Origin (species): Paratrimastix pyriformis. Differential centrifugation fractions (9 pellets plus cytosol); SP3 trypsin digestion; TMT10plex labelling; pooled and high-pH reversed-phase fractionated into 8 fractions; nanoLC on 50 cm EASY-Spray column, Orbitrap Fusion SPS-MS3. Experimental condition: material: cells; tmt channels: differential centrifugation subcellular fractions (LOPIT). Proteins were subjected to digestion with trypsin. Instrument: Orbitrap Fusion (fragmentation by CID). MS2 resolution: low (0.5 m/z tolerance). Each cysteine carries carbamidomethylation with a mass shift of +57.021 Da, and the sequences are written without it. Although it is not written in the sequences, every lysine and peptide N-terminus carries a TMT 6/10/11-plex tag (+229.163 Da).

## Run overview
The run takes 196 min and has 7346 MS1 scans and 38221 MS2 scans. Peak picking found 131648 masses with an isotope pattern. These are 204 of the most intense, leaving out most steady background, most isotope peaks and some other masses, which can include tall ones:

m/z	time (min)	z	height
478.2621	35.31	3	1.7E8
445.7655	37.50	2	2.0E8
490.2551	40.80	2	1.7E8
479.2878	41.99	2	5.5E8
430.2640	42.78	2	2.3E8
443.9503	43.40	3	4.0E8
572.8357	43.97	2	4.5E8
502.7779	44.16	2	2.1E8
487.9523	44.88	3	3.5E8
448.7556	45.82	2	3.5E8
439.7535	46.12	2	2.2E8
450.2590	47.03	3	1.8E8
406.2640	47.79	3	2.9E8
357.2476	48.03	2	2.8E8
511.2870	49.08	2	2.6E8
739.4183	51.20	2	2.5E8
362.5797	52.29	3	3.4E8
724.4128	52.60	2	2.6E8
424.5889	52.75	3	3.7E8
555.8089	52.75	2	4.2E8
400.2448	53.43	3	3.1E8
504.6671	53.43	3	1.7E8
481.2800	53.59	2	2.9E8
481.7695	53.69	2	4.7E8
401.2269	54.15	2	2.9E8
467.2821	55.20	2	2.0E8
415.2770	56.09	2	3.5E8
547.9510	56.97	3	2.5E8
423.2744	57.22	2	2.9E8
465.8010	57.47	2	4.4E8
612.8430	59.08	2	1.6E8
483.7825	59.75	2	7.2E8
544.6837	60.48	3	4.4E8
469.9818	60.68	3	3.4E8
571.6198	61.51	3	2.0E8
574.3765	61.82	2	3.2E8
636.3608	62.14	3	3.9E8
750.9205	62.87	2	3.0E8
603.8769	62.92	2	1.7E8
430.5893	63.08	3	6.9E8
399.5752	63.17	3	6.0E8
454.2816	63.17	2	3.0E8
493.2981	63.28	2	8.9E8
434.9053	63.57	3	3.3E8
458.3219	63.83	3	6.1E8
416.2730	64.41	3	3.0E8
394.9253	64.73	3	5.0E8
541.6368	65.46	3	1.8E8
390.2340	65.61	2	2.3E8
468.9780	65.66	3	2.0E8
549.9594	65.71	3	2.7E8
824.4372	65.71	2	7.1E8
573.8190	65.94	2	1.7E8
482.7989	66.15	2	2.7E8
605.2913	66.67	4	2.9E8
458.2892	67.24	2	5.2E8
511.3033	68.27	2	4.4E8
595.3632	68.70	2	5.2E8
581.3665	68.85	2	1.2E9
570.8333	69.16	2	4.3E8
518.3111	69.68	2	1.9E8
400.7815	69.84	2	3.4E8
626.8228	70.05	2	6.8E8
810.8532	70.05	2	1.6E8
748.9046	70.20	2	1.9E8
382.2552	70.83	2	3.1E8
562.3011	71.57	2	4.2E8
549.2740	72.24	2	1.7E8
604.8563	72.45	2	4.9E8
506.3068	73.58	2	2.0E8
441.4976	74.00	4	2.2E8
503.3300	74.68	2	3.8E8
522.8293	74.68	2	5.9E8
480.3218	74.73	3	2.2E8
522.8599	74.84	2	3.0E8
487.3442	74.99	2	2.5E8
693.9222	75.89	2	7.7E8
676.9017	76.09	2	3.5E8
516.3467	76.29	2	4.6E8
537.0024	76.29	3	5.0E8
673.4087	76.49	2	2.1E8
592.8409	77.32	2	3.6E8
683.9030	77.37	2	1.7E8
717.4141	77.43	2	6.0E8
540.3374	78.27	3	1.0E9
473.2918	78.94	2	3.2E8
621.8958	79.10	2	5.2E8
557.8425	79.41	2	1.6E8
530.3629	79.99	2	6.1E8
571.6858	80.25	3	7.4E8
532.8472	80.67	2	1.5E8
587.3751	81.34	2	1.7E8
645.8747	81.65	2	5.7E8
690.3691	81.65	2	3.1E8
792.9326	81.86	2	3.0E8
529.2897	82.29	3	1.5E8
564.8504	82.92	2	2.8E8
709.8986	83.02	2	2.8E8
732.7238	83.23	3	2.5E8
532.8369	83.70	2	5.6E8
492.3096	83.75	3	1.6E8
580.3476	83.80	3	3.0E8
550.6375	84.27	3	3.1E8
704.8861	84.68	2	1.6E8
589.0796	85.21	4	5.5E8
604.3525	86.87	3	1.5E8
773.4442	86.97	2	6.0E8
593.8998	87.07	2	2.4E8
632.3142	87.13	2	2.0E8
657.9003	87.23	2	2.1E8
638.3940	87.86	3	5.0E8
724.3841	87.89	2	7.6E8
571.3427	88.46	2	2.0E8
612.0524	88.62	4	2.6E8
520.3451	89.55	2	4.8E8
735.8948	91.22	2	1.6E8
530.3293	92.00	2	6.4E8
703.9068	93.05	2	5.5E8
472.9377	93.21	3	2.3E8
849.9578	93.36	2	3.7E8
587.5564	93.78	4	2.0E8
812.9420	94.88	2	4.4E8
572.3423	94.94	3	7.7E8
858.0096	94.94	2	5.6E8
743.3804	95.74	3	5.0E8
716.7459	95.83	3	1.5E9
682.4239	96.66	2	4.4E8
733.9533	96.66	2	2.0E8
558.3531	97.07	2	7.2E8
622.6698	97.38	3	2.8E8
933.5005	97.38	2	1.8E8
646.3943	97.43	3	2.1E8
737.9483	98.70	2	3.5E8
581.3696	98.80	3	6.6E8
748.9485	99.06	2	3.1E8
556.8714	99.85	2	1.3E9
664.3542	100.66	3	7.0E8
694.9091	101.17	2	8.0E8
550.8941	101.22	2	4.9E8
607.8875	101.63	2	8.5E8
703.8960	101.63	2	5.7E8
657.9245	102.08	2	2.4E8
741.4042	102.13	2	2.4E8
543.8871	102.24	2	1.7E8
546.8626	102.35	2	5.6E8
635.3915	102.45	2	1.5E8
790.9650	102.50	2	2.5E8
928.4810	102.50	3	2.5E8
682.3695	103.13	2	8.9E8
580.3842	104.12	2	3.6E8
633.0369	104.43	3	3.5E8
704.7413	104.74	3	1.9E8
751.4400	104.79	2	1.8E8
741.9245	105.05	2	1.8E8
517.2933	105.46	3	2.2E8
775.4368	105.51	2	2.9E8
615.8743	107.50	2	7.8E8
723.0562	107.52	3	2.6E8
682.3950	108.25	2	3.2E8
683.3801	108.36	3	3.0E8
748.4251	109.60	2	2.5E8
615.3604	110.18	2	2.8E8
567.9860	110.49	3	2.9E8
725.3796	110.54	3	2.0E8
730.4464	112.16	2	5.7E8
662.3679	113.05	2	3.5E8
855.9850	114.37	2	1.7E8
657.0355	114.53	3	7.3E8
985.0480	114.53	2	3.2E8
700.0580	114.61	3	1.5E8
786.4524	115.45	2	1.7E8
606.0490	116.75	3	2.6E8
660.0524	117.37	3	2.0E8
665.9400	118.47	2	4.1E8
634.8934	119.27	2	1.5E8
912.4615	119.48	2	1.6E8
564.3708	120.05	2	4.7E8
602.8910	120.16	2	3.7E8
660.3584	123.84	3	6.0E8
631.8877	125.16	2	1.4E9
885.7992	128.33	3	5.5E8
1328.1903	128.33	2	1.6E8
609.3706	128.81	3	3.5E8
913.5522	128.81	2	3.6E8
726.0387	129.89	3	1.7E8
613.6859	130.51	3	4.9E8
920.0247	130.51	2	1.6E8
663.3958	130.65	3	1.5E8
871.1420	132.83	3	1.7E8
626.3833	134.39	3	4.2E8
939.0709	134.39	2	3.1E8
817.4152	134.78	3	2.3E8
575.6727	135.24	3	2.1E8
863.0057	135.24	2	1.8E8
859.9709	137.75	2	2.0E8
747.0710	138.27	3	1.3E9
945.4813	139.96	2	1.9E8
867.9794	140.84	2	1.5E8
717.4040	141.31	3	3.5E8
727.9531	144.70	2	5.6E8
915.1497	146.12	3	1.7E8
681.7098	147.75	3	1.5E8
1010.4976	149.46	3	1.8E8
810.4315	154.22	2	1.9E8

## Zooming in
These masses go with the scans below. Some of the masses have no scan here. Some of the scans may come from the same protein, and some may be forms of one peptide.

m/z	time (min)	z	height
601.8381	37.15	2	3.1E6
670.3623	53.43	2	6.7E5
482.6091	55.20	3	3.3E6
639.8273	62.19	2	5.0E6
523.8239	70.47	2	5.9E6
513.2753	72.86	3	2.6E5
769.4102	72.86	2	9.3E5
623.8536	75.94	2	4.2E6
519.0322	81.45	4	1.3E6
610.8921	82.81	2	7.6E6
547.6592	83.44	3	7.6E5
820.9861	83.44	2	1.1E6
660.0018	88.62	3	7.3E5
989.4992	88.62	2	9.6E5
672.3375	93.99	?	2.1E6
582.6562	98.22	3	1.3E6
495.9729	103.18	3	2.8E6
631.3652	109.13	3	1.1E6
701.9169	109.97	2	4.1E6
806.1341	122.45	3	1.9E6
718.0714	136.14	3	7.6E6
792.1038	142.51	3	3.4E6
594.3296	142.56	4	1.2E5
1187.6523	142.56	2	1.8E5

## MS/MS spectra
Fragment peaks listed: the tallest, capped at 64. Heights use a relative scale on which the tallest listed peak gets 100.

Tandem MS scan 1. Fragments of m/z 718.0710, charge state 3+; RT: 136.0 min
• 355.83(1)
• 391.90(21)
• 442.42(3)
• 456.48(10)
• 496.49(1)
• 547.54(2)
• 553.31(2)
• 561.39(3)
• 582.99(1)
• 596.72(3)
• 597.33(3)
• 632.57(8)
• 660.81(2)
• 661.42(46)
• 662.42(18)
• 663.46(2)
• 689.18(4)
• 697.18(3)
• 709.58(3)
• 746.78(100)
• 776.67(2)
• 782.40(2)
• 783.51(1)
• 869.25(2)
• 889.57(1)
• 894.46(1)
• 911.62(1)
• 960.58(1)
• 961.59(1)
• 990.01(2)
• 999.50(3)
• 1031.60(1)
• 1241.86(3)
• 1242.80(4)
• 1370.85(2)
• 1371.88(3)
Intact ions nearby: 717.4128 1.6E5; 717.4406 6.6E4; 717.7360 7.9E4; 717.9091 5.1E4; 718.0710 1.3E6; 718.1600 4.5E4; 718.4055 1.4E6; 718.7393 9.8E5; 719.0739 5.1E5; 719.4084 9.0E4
Matched peaks: 661.42 = y5 | 960.58 = y8 +ALD | 1031.60 = y9 +A | 1241.86 = y11 +PL | 1370.85 = y12 +E | 391.90 = b5^2 | 456.48 = b6^2 +E | 561.39 = b8^2 +PL | 597.33 = b9^2 +A | 632.57 = b10^2 +A | 689.18 = b11^2 +L | 746.78 = b12^2 +D | 990.01 = b16^2 | 662.42 = y5 isotope
Interpretation: ALRPDEPLAALDPFIER
Estimated probability: 99%
Alternative assignments: none

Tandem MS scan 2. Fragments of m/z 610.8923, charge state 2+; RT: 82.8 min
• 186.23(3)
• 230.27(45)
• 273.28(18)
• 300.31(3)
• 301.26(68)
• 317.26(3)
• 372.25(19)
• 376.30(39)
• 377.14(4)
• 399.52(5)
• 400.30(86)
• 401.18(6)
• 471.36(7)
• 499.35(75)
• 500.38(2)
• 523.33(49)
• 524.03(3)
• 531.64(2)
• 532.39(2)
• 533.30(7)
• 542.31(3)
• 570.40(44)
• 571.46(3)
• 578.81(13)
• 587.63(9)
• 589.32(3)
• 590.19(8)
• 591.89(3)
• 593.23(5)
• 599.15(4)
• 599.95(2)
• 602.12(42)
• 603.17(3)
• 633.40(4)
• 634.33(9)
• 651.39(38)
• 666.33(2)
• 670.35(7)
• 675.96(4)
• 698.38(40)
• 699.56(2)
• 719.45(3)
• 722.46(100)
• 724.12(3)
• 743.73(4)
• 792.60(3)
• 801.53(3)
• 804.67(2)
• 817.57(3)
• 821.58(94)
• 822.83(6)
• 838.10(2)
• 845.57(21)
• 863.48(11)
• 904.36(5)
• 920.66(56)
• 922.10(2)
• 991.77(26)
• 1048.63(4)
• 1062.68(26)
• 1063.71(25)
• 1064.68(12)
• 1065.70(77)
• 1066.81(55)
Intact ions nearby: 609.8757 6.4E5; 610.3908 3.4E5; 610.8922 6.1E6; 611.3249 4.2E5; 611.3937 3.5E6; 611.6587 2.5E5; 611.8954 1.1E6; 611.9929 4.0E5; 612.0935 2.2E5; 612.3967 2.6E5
Matched peaks: 376.30 = y1 +K | 523.33 = y2 +F | 651.39 = y3 +Q | 722.46 = y4 +A | 821.58 = y5 +V | 920.66 = y6 +V | 301.26 = b1 +A | 400.30 = b2 +V | 499.35 = b3 +V | 570.40 = b4 +A | 698.38 = b5 +Q | 845.57 = b6 +F | 633.40 = y3-H2O | 634.33 = y3-NH3 | 273.28 = a1 | 372.25 = a2 | 471.36 = a3 | 817.57 = a6 | 602.12 = p-H2O^2 | 377.14 = y1 isotope | 401.18 = b2 isotope | 500.38 = b3 isotope | 571.46 = b4 isotope | 699.56 = b5 isotope
Interpretation: AVVAQFK
Estimated probability: 99%
Alternative assignments: none

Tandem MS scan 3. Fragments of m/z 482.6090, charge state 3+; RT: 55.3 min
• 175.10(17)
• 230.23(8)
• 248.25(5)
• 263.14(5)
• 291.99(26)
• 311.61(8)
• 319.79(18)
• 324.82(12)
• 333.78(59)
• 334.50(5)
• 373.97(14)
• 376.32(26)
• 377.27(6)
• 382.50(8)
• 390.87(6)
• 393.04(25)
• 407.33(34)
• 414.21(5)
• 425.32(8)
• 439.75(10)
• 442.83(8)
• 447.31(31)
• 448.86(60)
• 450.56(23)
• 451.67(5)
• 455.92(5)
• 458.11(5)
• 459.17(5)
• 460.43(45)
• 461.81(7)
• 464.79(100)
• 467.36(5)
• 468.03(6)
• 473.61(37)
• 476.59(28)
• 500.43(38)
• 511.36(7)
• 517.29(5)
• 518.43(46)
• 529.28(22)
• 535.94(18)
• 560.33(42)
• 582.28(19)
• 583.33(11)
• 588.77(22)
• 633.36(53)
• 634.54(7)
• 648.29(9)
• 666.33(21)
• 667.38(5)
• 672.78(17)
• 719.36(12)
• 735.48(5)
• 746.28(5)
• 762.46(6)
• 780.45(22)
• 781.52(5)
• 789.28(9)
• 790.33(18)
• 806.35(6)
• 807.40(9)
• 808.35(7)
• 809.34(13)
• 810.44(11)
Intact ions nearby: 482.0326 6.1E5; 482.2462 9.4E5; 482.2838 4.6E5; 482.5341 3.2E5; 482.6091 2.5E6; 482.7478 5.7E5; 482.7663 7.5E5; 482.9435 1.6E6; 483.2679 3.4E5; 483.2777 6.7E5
Matched peaks: 376.32 = y1 +K | 447.31 = y2 +A | 518.43 = y3 +A | 633.36 = y4 +D | 780.45 = y5 +F | 390.87 = y5^2 | 459.17 = y6^2 +H | 529.28 = b3 +TPT | 666.33 = b4 +H | 333.78 = b4^2 | 407.33 = b5^2 +F | 464.79 = b6^2 +D | 500.43 = b7^2 +A | 535.94 = b8^2 +A | 762.46 = y5-H2O | 511.36 = b3-H2O | 324.82 = b4-H2O^2 | 476.59 = p-H2O^3 | 377.27 = y1 isotope | 634.54 = y4 isotope | 667.38 = b4 isotope | 781.52 = y5 isotope
Interpretation: TPTHFDAAK
Estimated probability: 85%
Alternative assignments: none

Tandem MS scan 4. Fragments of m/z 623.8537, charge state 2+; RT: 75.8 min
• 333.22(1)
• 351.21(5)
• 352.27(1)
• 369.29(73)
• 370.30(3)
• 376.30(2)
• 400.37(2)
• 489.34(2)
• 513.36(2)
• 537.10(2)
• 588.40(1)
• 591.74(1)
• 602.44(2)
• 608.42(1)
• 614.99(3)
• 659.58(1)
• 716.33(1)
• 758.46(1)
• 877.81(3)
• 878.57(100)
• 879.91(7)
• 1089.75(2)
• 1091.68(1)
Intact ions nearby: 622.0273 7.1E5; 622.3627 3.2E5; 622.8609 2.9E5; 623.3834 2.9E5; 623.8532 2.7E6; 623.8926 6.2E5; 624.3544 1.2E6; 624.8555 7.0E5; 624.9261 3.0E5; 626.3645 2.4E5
Matched peaks: 369.29 = y3 +PPR | 878.57 = b6 | 351.21 = y3-H2O | 614.99 = p-H2O^2 | 370.30 = y3 isotope
Interpretation: AVISYDPPR
Estimated probability: 90%
Alternative assignments: none

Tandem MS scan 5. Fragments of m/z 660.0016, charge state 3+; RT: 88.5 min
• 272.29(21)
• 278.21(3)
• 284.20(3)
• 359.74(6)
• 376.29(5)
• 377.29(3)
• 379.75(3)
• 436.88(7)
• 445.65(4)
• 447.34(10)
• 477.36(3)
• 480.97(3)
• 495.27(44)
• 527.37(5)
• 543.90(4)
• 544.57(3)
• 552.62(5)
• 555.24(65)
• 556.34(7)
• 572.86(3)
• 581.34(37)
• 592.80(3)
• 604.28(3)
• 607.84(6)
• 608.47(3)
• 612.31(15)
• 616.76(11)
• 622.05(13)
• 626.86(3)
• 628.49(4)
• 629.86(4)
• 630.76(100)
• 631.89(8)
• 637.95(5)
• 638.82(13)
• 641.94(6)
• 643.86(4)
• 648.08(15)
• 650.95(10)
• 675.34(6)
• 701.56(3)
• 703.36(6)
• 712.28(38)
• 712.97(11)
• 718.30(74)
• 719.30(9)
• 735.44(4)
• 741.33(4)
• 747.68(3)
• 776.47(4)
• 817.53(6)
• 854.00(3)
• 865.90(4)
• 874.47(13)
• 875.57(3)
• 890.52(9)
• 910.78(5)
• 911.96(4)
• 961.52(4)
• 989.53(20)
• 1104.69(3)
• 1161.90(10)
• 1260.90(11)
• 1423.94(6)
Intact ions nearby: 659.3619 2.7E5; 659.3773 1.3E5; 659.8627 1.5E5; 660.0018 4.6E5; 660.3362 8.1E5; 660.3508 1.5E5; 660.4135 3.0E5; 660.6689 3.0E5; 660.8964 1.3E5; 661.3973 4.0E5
Matched peaks: 272.29 = y2 +PR | 555.24 = y5 +PAD | 278.21 = y5^2 | 718.30 = y6 +Y | 359.74 = y6^2 | 817.53 = y7 +V | 874.47 = y8 +G | 495.27 = y9^2 +D | 604.28 = b3 +M(+15.99)IN | 675.34 = b4 +A | 776.47 = b5 +T | 890.52 = b6 +N | 1104.69 = b8 +VD | 1161.90 = b9 +G | 581.34 = b9^2 | 1260.90 = b10 +V | 630.76 = b10^2 | 1423.94 = b11 +Y | 712.28 = b11^2 | 854.00 = b14^2 +PAD | 543.90 = b8-H2O^2 | 622.05 = b10-H2O^2 | 989.53 = y9 or b7 | 556.34 = y5 isotope | 719.30 = y6 isotope | 875.57 = y8 isotope
Interpretation: M(+15.99)INATNVDGVYPADPR
Estimated probability: 99%
Alternative assignments: none

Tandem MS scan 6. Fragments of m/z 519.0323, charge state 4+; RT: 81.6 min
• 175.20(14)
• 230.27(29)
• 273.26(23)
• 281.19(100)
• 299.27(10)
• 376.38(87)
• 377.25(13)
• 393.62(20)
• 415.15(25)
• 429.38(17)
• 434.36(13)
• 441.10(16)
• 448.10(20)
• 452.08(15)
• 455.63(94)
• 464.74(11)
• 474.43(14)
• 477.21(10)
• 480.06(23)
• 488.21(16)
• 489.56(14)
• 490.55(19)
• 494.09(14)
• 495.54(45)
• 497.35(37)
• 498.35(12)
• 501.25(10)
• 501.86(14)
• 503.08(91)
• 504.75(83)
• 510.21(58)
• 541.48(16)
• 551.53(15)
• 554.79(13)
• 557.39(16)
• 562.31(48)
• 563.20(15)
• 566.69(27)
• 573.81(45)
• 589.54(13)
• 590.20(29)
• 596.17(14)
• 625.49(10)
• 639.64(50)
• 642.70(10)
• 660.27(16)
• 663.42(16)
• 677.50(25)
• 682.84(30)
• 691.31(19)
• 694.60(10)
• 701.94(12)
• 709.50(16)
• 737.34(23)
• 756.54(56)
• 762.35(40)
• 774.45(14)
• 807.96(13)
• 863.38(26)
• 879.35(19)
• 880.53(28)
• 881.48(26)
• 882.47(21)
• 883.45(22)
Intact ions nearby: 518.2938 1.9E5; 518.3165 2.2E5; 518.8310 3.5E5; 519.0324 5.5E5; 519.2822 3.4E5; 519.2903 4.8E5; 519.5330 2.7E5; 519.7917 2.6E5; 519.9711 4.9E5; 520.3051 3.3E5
Matched peaks: 376.38 = y1 +K | 562.31 = y2 +W | 709.50 = y3 +F | 573.81 = y7^2 | 677.50 = y9^2 +HA | 663.42 = b4 | 464.74 = b7^2 +GHA | 625.49 = b10^2 +LHA | 682.84 = b11^2 +D | 756.54 = b12^2 +F | 504.75 = b12^3 | 429.38 = b2 or b6^2 | 455.63 = b11^3 or b7-H2O^2 | 377.25 = y1 isotope | 563.20 = y2 isotope
Interpretation: QAYAGHALHADFWK
Estimated probability: 90%
Alternative assignments: none

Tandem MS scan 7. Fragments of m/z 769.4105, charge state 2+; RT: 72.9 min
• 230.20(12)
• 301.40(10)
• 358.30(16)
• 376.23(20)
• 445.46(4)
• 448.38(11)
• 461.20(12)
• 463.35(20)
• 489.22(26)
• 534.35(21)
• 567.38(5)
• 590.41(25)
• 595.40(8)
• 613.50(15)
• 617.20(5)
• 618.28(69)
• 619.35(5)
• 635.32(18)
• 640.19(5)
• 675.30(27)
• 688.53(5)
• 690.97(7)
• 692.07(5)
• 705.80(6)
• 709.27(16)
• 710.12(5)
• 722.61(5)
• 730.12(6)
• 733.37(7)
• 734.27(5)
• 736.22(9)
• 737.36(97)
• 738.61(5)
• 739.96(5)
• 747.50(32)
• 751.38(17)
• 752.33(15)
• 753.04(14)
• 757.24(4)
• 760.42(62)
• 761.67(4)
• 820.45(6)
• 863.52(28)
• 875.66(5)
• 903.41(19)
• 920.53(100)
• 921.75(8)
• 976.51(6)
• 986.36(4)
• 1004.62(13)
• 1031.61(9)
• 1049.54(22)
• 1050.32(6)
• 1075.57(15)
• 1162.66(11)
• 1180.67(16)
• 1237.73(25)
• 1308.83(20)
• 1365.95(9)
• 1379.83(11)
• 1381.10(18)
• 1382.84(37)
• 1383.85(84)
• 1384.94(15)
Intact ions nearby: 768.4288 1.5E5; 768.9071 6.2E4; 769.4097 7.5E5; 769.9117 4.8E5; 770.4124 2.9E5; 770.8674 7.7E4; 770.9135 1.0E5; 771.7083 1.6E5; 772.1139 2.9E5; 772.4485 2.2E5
Matched peaks: 376.23 = y1 +K | 463.35 = y2 +S | 534.35 = y3 +A | 635.32 = y4 +T | 863.52 = y6 +PM | 920.53 = y7 +G | 1049.54 = y8 +E | 1180.67 = y9 +M | 1237.73 = y10 +G | 489.22 = b3 +AGM | 618.28 = b4 +E | 675.30 = b5 +G | 903.41 = b7 +PM | 1004.62 = b8 +T | 1075.57 = b9 +A | 1031.61 = y8-H2O | 986.36 = b8-H2O | 461.20 = a3 | 590.41 = a4 | 976.51 = a8 | 358.30 = b2 or y1-H2O | 1162.66 = b10 or y9-H2O | 760.42 = p-H2O^2
Interpretation: AGMEGPMTASK
Estimated probability: 99%
Alternative assignments: none

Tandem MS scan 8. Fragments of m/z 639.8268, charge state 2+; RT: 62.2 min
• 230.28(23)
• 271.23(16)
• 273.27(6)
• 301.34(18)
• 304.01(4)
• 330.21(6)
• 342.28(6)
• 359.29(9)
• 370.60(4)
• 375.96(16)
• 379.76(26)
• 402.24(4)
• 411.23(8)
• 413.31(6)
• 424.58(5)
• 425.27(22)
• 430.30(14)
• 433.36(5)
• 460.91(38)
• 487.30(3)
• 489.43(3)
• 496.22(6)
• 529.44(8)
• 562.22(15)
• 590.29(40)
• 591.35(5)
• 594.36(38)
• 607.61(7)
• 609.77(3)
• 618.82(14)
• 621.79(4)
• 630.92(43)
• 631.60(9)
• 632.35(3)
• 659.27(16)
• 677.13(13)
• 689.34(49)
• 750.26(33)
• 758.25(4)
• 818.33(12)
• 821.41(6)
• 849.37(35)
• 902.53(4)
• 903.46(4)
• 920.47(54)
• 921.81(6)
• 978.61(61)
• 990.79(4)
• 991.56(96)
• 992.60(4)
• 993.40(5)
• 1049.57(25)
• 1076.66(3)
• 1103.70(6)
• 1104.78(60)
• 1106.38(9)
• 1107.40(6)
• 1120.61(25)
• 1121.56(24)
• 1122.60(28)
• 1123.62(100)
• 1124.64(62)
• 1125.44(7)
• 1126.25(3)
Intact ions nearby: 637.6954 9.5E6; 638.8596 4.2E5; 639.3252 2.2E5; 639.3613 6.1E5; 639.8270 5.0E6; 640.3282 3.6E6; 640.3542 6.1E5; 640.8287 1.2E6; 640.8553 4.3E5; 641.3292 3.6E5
Matched peaks: 359.29 = y3 +ALR | 430.30 = y4 +A | 529.44 = y5 +V | 689.34 = y6 +C | 818.33 = y7 +E | 978.61 = y8 +C | 301.34 = b1 +A | 590.29 = b3 +CE | 750.26 = b4 +C | 849.37 = b5 +V | 920.47 = b6 +A | 991.56 = b7 +A | 1104.78 = b8 +L | 271.23 = y2-NH3 | 342.28 = y3-NH3 | 413.31 = y4-NH3 | 902.53 = b6-H2O | 273.27 = a1 | 433.36 = a2 | 562.22 = a3 | 821.41 = a5 | 1076.66 = a8 | 630.92 = p-H2O^2 | 591.35 = b3 isotope | 992.60 = b7 isotope
Interpretation: ACECVAALR
Estimated probability: 99%
Alternative assignments: none

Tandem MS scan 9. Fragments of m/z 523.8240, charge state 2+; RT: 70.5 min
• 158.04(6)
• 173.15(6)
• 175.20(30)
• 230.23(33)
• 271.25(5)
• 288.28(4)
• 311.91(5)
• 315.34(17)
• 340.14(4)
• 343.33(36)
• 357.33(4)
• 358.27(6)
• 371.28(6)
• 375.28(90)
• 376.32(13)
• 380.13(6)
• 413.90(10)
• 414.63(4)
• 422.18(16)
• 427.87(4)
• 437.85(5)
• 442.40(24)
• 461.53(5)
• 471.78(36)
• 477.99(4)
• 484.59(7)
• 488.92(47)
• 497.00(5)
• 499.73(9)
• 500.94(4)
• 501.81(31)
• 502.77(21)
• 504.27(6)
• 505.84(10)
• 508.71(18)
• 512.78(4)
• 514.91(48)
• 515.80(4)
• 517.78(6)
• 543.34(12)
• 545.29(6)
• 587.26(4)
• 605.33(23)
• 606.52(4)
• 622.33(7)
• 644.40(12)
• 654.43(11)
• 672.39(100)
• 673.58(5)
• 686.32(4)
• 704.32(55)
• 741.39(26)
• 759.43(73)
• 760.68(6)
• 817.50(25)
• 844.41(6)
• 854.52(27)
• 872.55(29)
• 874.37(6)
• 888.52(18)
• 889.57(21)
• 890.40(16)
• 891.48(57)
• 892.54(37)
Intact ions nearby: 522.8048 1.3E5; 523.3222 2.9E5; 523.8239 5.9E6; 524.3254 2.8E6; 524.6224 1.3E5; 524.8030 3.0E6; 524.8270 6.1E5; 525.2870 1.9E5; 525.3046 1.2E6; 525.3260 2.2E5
Matched peaks: 175.20 = y1 +R | 288.28 = y2 +I | 375.28 = y3 +S | 504.27 = y4 +E | 605.33 = y5 +T | 704.32 = y6 +V | 343.33 = b1 +L | 442.40 = b2 +V | 543.34 = b3 +T | 672.39 = b4 +E | 759.43 = b5 +S | 872.55 = b6 +I | 158.04 = y1-NH3 | 271.25 = y2-NH3 | 357.33 = y3-H2O | 358.27 = y3-NH3 | 587.26 = y5-H2O | 686.32 = y6-H2O | 654.43 = b4-H2O | 741.39 = b5-H2O | 854.52 = b6-H2O | 315.34 = a1 | 644.40 = a4 | 514.91 = p-H2O^2 | 376.32 = y3 isotope | 606.52 = y5 isotope | 673.58 = b4 isotope
Interpretation: LVTESIR
Estimated probability: 98%
Alternative assignments: none

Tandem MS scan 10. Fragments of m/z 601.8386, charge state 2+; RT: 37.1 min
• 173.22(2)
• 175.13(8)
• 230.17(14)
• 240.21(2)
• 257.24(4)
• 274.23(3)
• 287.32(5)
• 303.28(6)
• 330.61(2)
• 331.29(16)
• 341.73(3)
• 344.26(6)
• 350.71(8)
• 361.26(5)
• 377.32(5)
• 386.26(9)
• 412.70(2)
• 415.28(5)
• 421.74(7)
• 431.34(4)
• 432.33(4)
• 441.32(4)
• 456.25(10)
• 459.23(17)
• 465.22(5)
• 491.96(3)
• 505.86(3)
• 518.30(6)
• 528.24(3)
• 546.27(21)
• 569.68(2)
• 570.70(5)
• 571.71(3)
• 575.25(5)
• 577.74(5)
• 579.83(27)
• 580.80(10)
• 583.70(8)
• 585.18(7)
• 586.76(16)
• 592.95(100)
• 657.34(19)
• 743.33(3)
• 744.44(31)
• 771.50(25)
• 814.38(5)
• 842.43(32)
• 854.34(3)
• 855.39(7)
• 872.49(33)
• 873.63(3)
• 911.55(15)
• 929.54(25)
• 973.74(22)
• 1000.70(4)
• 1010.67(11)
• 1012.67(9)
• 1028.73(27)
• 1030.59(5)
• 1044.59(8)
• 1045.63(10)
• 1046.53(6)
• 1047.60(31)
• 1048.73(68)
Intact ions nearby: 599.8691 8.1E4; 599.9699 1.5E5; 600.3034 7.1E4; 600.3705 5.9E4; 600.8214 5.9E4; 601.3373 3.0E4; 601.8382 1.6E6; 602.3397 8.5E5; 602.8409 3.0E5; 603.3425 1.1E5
Matched peaks: 175.13 = y1 +R | 274.23 = y2 +V | 361.26 = y3 +S | 432.33 = y4 +A | 657.34 = y7 +GPA | 744.44 = y8 +S | 872.49 = y9 +Q | 331.29 = b1 +T | 459.23 = b2 +Q | 546.27 = b3 +S | 771.50 = b6 +GPA | 842.43 = b7 +A | 929.54 = b8 +S | 1028.73 = b9 +V | 257.24 = y2-NH3 | 344.26 = y3-NH3 | 415.28 = y4-NH3 | 855.39 = y9-NH3 | 441.32 = b2-H2O | 528.24 = b3-H2O | 911.55 = b8-H2O | 1010.67 = b9-H2O | 303.28 = a1 | 431.34 = a2 | 518.30 = a3 | 575.25 = a4 | 592.95 = p-H2O^2 | 873.63 = y9 isotope
Interpretation: TQSGPAASVR
Estimated probability: 99%
Alternative assignments: none

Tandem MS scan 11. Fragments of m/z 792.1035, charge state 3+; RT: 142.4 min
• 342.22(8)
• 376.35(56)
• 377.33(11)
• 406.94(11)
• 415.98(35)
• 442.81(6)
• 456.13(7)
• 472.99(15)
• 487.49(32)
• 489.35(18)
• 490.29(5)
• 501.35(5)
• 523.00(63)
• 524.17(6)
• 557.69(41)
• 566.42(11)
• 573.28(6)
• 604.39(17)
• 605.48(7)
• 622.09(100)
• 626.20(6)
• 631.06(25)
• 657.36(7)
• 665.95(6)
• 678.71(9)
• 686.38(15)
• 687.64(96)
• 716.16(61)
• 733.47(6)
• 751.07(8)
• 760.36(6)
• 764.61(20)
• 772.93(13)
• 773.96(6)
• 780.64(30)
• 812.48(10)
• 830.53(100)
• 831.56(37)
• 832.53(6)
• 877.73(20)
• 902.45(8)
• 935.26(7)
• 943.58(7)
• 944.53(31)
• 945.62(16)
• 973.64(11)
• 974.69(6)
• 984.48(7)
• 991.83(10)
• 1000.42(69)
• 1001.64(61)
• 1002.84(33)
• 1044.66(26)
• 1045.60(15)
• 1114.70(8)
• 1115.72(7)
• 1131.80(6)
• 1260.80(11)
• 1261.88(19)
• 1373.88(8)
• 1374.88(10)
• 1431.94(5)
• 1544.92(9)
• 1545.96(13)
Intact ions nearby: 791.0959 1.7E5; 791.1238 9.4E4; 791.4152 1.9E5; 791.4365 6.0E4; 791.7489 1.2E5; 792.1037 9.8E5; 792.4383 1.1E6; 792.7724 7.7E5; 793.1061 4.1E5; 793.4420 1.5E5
Matched peaks: 376.35 = y1 +K | 489.35 = y2 +I | 604.39 = y3 +D | 733.47 = y4 +E | 830.53 = y5 +P | 415.98 = y5^2 | 944.53 = y6 +N | 472.99 = y6^2 | 1001.64 = y7 +G | 501.35 = y7^2 | 1114.70 = y8 +I | 665.95 = y10^2 +SE | 573.28 = b3 +LMV | 686.38 = b4 +I | 902.45 = b6 +TD | 973.64 = b7 +A | 487.49 = b7^2 | 1044.66 = b8 +A | 523.00 = b8^2 | 1131.80 = b9 +S | 566.42 = b9^2 | 1260.80 = b10 +E | 631.06 = b10^2 | 1373.88 = b11 +I | 687.64 = b11^2 | 716.16 = b12^2 +G | 1544.92 = b13 +N | 772.93 = b13^2 | 943.58 = b16^2 +PED | 1000.42 = b17^2 +I | 984.48 = y7-NH3 | 678.71 = b11-H2O^2 | 557.69 = b9-H2O^2 or y8^2 | 622.09 = b10-H2O^2 or y9^2 | 812.48 = y5-H2O or b14-H2O^2 | 377.33 = y1 isotope | 490.29 = y2 isotope | 605.48 = y3 isotope | 831.56 = y5 isotope | 974.69 = b7 isotope | 1045.60 = b8 isotope | 1115.72 = y8 isotope
Interpretation: LMVITDAASEIGNPEDIK
Estimated probability: 99%
Alternative assignments: none

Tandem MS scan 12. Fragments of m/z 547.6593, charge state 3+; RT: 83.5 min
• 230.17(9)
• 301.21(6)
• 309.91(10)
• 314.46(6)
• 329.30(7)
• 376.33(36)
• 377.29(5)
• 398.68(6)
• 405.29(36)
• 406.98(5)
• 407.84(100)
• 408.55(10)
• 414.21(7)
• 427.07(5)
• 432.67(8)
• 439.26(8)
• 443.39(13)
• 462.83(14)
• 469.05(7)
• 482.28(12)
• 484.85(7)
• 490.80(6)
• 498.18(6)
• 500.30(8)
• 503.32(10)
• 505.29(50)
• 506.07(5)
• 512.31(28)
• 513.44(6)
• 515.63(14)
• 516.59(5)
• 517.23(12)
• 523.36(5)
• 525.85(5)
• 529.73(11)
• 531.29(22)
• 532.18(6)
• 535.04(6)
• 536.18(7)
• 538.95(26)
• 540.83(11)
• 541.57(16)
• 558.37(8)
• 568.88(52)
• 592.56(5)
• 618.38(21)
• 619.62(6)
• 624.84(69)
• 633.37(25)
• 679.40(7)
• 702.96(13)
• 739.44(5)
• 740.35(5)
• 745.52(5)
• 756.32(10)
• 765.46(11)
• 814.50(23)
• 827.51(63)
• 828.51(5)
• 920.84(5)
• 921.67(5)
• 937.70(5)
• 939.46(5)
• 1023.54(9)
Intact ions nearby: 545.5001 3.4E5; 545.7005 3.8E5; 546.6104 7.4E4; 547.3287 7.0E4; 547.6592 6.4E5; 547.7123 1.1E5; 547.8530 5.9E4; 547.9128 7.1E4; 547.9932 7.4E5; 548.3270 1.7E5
Matched peaks: 376.33 = y1 +K | 505.29 = y2 +E | 618.38 = y3 +L | 309.91 = y3^2 | 814.50 = y5 +PV | 407.84 = y5^2 | 443.39 = y6^2 +A | 301.21 = b1 +A | 558.37 = b3 +QE | 756.32 = b5 +PT | 827.51 = b6 +A | 414.21 = b6^2 | 462.83 = b7^2 +P | 1023.54 = b8 +V | 512.31 = b8^2 | 568.88 = b9^2 +L | 633.37 = b10^2 +E | 405.29 = b6-H2O^2 | 503.32 = b8-H2O^2 | 377.29 = y1 isotope | 828.51 = b6 isotope
Interpretation: AQEPTAPVLEK
Estimated probability: 99%
Alternative assignments: none

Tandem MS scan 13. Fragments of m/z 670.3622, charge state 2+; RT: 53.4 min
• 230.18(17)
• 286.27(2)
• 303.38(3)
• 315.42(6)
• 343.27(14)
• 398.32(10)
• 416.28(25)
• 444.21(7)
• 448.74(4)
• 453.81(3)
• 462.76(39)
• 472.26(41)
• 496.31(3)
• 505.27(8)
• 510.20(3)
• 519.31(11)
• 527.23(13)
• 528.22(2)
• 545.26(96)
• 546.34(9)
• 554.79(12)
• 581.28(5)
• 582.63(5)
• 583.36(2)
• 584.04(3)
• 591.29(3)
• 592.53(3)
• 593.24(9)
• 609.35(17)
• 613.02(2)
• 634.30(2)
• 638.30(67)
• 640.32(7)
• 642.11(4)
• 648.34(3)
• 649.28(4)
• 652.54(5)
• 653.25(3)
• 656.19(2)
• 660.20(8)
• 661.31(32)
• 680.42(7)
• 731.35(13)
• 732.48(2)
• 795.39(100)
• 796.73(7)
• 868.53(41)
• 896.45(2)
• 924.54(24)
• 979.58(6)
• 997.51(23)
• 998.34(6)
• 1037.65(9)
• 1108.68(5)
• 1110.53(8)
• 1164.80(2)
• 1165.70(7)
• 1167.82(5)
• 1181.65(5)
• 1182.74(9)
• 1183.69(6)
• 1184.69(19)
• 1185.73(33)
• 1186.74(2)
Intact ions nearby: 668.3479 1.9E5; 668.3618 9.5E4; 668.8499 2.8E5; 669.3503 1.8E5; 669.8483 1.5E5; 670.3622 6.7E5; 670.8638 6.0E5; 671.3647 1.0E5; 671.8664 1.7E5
Matched peaks: 416.28 = y4 | 545.26 = y5 +E | 731.35 = y7 +AD | 868.53 = y8 +H | 997.51 = y9 +E | 343.27 = b1 +L | 472.26 = b2 +E | 609.35 = b3 +H | 680.42 = b4 +A | 795.39 = b5 +D | 924.54 = b6 +E | 462.76 = b6^2 | 1037.65 = b7 +I | 519.31 = b7^2 | 1108.68 = b8 +A | 554.79 = b8^2 | 1165.70 = b9 +G | 527.23 = y5-H2O | 591.29 = b3-H2O | 315.42 = a1 | 581.28 = a3 | 652.54 = a4 | 896.45 = a6 | 398.32 = y4-H2O or b5^2 | 661.31 = p-H2O^2 | 546.34 = y5 isotope | 732.48 = y7 isotope | 998.34 = y9 isotope
Interpretation: LEHADEIAGR
Estimated probability: 99%
Alternative assignments: none

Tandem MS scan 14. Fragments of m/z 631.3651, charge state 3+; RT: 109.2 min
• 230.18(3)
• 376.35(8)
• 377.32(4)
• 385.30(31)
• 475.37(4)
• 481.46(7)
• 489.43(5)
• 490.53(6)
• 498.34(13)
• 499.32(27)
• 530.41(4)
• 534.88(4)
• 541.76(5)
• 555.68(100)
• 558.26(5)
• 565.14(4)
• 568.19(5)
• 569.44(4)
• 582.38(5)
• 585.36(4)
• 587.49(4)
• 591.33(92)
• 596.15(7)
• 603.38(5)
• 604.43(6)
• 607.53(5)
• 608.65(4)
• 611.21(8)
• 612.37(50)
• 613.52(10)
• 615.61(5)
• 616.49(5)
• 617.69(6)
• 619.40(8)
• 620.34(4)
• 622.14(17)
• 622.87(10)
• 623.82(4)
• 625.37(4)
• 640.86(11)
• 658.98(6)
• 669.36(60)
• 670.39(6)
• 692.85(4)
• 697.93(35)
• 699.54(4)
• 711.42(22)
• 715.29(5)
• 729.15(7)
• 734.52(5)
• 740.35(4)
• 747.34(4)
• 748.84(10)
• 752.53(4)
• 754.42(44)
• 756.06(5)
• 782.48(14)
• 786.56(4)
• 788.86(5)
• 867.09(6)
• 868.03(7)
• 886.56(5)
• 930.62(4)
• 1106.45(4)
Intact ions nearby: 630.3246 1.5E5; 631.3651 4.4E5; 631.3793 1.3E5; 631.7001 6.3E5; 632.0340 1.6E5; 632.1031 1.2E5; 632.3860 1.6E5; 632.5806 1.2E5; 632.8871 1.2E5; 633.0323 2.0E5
Matched peaks: 385.30 = y3 +PLR | 498.34 = y4 +L | 612.37 = y6 +GG | 711.42 = y7 +V | 782.48 = y8 +A | 499.32 = b7^2 | 555.68 = b8^2 +I | 591.33 = b9^2 +A | 640.86 = b10^2 +V | 669.36 = b11^2 +G | 697.93 = b12^2 +G | 754.42 = b13^2 +L | 613.52 = y6 isotope
Interpretation: HTDLTAEIAVGGLPLR
Estimated probability: 99%
Alternative assignments: none

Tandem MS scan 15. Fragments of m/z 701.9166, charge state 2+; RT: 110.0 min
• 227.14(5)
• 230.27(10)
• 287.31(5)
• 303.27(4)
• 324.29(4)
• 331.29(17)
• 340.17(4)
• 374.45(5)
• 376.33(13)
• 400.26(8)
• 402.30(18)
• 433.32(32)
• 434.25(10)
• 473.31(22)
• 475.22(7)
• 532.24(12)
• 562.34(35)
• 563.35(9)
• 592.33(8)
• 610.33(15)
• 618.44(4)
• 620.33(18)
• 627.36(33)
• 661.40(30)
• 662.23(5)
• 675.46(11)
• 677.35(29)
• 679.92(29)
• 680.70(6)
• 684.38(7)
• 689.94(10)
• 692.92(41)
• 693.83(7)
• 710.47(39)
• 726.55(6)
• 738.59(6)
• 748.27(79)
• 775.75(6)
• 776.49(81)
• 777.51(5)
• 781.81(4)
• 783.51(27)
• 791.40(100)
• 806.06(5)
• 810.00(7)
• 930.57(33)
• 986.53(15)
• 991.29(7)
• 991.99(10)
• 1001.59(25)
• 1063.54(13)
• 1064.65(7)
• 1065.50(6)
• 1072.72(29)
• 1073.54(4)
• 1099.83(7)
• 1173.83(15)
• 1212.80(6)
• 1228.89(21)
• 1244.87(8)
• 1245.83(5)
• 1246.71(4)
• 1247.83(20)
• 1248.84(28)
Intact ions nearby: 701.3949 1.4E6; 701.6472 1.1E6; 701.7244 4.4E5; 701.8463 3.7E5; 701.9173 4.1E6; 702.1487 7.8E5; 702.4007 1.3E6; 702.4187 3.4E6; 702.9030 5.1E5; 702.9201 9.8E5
Matched peaks: 627.36 = y5 | 726.55 = y6 +V | 783.51 = y7 +G | 930.57 = y8 +F | 1001.59 = y9 +A | 1072.72 = y10 +A | 331.29 = b1 +T | 402.30 = b2 +A | 473.31 = b3 +A | 620.33 = b4 +F | 677.35 = b5 +G | 776.49 = b6 +V | 986.53 = b8 +PI | 1099.83 = b9 +I | 400.26 = y3-NH3 | 610.33 = y5-NH3 | 303.27 = a1 | 592.33 = a4 | 692.92 = p-H2O^2 | 777.51 = b6 isotope | 1073.54 = y10 isotope
Interpretation: TAAFGVPIIER
Estimated probability: 99%
Alternative assignments: none

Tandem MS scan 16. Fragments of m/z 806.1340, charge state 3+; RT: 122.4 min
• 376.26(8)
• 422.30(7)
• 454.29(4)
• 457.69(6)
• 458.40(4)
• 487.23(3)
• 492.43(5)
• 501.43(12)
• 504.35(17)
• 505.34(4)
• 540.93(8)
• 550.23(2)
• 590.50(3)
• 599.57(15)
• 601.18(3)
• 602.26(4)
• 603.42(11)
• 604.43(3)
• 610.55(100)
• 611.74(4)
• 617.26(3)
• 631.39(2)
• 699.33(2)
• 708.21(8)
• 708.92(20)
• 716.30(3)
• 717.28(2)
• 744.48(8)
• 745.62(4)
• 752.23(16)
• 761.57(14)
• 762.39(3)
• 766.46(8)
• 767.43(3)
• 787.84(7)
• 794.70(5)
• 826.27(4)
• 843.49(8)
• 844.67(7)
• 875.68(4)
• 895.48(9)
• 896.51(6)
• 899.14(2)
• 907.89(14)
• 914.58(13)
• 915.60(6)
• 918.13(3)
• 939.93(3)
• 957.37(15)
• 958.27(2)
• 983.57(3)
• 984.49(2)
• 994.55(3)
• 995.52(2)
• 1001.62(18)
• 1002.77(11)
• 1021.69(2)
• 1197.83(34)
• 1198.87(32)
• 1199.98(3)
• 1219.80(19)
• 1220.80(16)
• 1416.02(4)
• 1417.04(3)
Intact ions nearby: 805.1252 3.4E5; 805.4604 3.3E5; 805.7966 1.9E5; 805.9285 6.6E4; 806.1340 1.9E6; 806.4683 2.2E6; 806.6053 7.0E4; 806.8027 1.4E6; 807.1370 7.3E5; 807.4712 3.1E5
Matched peaks: 376.26 = y1 +K | 504.35 = y2 +Q | 603.42 = y3 +V | 766.46 = y4 +Y | 895.48 = y5 +E | 994.55 = y6 +V | 1219.80 = y8 +PQ | 610.55 = y8^2 | 752.23 = y11^2 +SPV | 631.39 = b5 | 744.48 = b6 +L | 843.49 = b7 +V | 914.58 = b8 +A | 1001.62 = b9 +S | 501.43 = b9^2 | 1197.83 = b11 +PV | 599.57 = b11^2 | 761.57 = b14^2 +PQV | 907.89 = b16^2 +EY | 957.37 = b17^2 +V | 983.57 = b9-H2O | 492.43 = b9-H2O^2 | 540.93 = b10-H2O^2 | 590.50 = b11-H2O^2 | 505.34 = y2 isotope | 604.43 = y3 isotope | 745.62 = b6 isotope | 767.43 = y4 isotope | 915.60 = b8 isotope | 984.49 = b9-H2O isotope | 995.52 = y6 isotope | 1002.77 = b9 isotope | 1198.87 = b11 isotope | 1220.80 = y8 isotope
Interpretation: SLGGSLVASPVPQVEYVQK
Estimated probability: 99%
Alternative assignments: none

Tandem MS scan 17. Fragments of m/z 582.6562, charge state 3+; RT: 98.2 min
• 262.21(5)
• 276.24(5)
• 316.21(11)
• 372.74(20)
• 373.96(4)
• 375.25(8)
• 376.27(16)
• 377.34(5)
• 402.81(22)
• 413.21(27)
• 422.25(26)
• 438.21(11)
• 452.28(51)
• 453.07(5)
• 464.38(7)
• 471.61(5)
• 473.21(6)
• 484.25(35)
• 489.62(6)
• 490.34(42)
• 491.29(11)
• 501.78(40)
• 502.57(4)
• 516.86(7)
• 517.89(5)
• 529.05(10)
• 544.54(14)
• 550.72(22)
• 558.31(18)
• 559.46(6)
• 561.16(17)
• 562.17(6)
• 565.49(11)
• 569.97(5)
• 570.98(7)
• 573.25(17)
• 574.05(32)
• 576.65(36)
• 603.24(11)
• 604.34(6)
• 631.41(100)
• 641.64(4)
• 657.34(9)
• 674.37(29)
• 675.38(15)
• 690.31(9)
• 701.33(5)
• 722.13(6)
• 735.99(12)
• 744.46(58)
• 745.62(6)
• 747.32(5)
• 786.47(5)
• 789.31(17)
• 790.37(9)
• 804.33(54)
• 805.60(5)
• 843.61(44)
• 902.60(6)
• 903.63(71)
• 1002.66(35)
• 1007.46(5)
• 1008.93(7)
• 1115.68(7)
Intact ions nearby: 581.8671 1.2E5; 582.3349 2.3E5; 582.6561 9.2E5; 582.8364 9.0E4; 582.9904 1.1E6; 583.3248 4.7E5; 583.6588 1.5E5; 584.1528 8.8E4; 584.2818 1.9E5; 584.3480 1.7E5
Matched peaks: 276.24 = y2 +TR | 413.21 = y3 +H | 484.25 = y4 +A | 631.41 = y5 +F | 316.21 = y5^2 | 744.46 = y6 +I | 372.74 = y6^2 | 843.61 = y7 +V | 422.25 = y7^2 | 529.05 = y10^2 +GGV | 464.38 = b2 +SF | 561.16 = b3 +P | 690.31 = b4 +E | 747.32 = b5 +G | 804.33 = b6 +G | 402.81 = b6^2 | 903.63 = b7 +V | 452.28 = b7^2 | 1002.66 = b8 +V | 501.78 = b8^2 | 1115.68 = b9 +I | 558.31 = b9^2 | 735.99 = b12^2 +FAH | 576.65 = p-H2O^3 | 562.17 = b3 isotope | 745.62 = y6 isotope
Interpretation: SFPEGGVVIFAHTR
Estimated probability: 99%
Alternative assignments: none

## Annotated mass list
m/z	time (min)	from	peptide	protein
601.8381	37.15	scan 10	TQSGPAASVR	DEAD-box ATP-dependent RNA helicase 28 (A0ABQ8UTZ3)
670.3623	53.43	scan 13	LEHADEIAGR	DEAD-box ATP-dependent RNA helicase 28 (A0ABQ8UTZ3)
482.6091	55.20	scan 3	TPTHFDAAK	X-ray repair cross-complementing protein 5 (A0ABQ8UHH6)
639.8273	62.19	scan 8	ACECVAALR	X-ray repair cross-complementing protein 5 (A0ABQ8UHH6)
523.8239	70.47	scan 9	LVTESIR	X-ray repair cross-complementing protein 5 (A0ABQ8UHH6)
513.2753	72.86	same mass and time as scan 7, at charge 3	AGMEGPMTASK	DEAD-box ATP-dependent RNA helicase 28 (A0ABQ8UTZ3)
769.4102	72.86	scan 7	AGMEGPMTASK	DEAD-box ATP-dependent RNA helicase 28 (A0ABQ8UTZ3)
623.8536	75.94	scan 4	AVISYDPPR	DEAD-box ATP-dependent RNA helicase 28 (A0ABQ8UTZ3)
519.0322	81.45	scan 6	QAYAGHALHADFWK	X-ray repair cross-complementing protein 5 (A0ABQ8UHH6)
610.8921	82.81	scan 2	AVVAQFK	X-ray repair cross-complementing protein 5 (A0ABQ8UHH6)
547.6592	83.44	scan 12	AQEPTAPVLEK	DEAD-box ATP-dependent RNA helicase 28 (A0ABQ8UTZ3)
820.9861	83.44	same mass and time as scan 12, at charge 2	AQEPTAPVLEK	DEAD-box ATP-dependent RNA helicase 28 (A0ABQ8UTZ3)
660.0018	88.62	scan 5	M(+15.99)INATNVDGVYPADPR	Uridylate kinase (A0ABQ8UTF8)
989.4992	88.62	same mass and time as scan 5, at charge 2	M(+15.99)INATNVDGVYPADPR	Uridylate kinase (A0ABQ8UTF8)
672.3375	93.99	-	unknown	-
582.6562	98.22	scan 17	SFPEGGVVIFAHTR	DEAD-box ATP-dependent RNA helicase 28 (A0ABQ8UTZ3)
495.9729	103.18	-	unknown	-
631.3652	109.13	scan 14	HTDLTAEIAVGGLPLR	DEAD-box ATP-dependent RNA helicase 28 (A0ABQ8UTZ3)
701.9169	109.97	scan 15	TAAFGVPIIER	DEAD-box ATP-dependent RNA helicase 28 (A0ABQ8UTZ3)
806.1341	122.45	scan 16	SLGGSLVASPVPQVEYVQK	Uridylate kinase (A0ABQ8UTF8)
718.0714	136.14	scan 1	ALRPDEPLAALDPFIER	X-ray repair cross-complementing protein 5 (A0ABQ8UHH6)
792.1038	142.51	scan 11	LMVITDAASEIGNPEDIK	X-ray repair cross-complementing protein 5 (A0ABQ8UHH6)
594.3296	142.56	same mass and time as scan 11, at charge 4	LMVITDAASEIGNPEDIK	X-ray repair cross-complementing protein 5 (A0ABQ8UHH6)
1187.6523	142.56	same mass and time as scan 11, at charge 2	LMVITDAASEIGNPEDIK	X-ray repair cross-complementing protein 5 (A0ABQ8UHH6)

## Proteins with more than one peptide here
- Scans 1, 2, 3, 6, 8, 9 and 11: 7 peptides of X-ray repair cross-complementing protein 5 (PAPYR_6894, A0ABQ8UHH6). These scans cover residues 21-29, 126-150, 639-655, 881-887, 894-902 and 923-936 of its 1000 residues.
- Scans 4, 7, 10, 12, 13, 14, 15 and 17: 8 peptides of DEAD-box ATP-dependent RNA helicase 28 (PAPYR_582, A0ABQ8UTZ3). These scans cover residues 140-150, 266-276, 312-327, 447-460, 529-537, 631-640, 729-738 and 753-763 of its 813 residues.
- Scans 5 and 16: 2 peptides of Uridylate kinase (PAPYR_3093, A0ABQ8UTF8). These scans cover residues 10-28 and 141-156 of its 231 residues.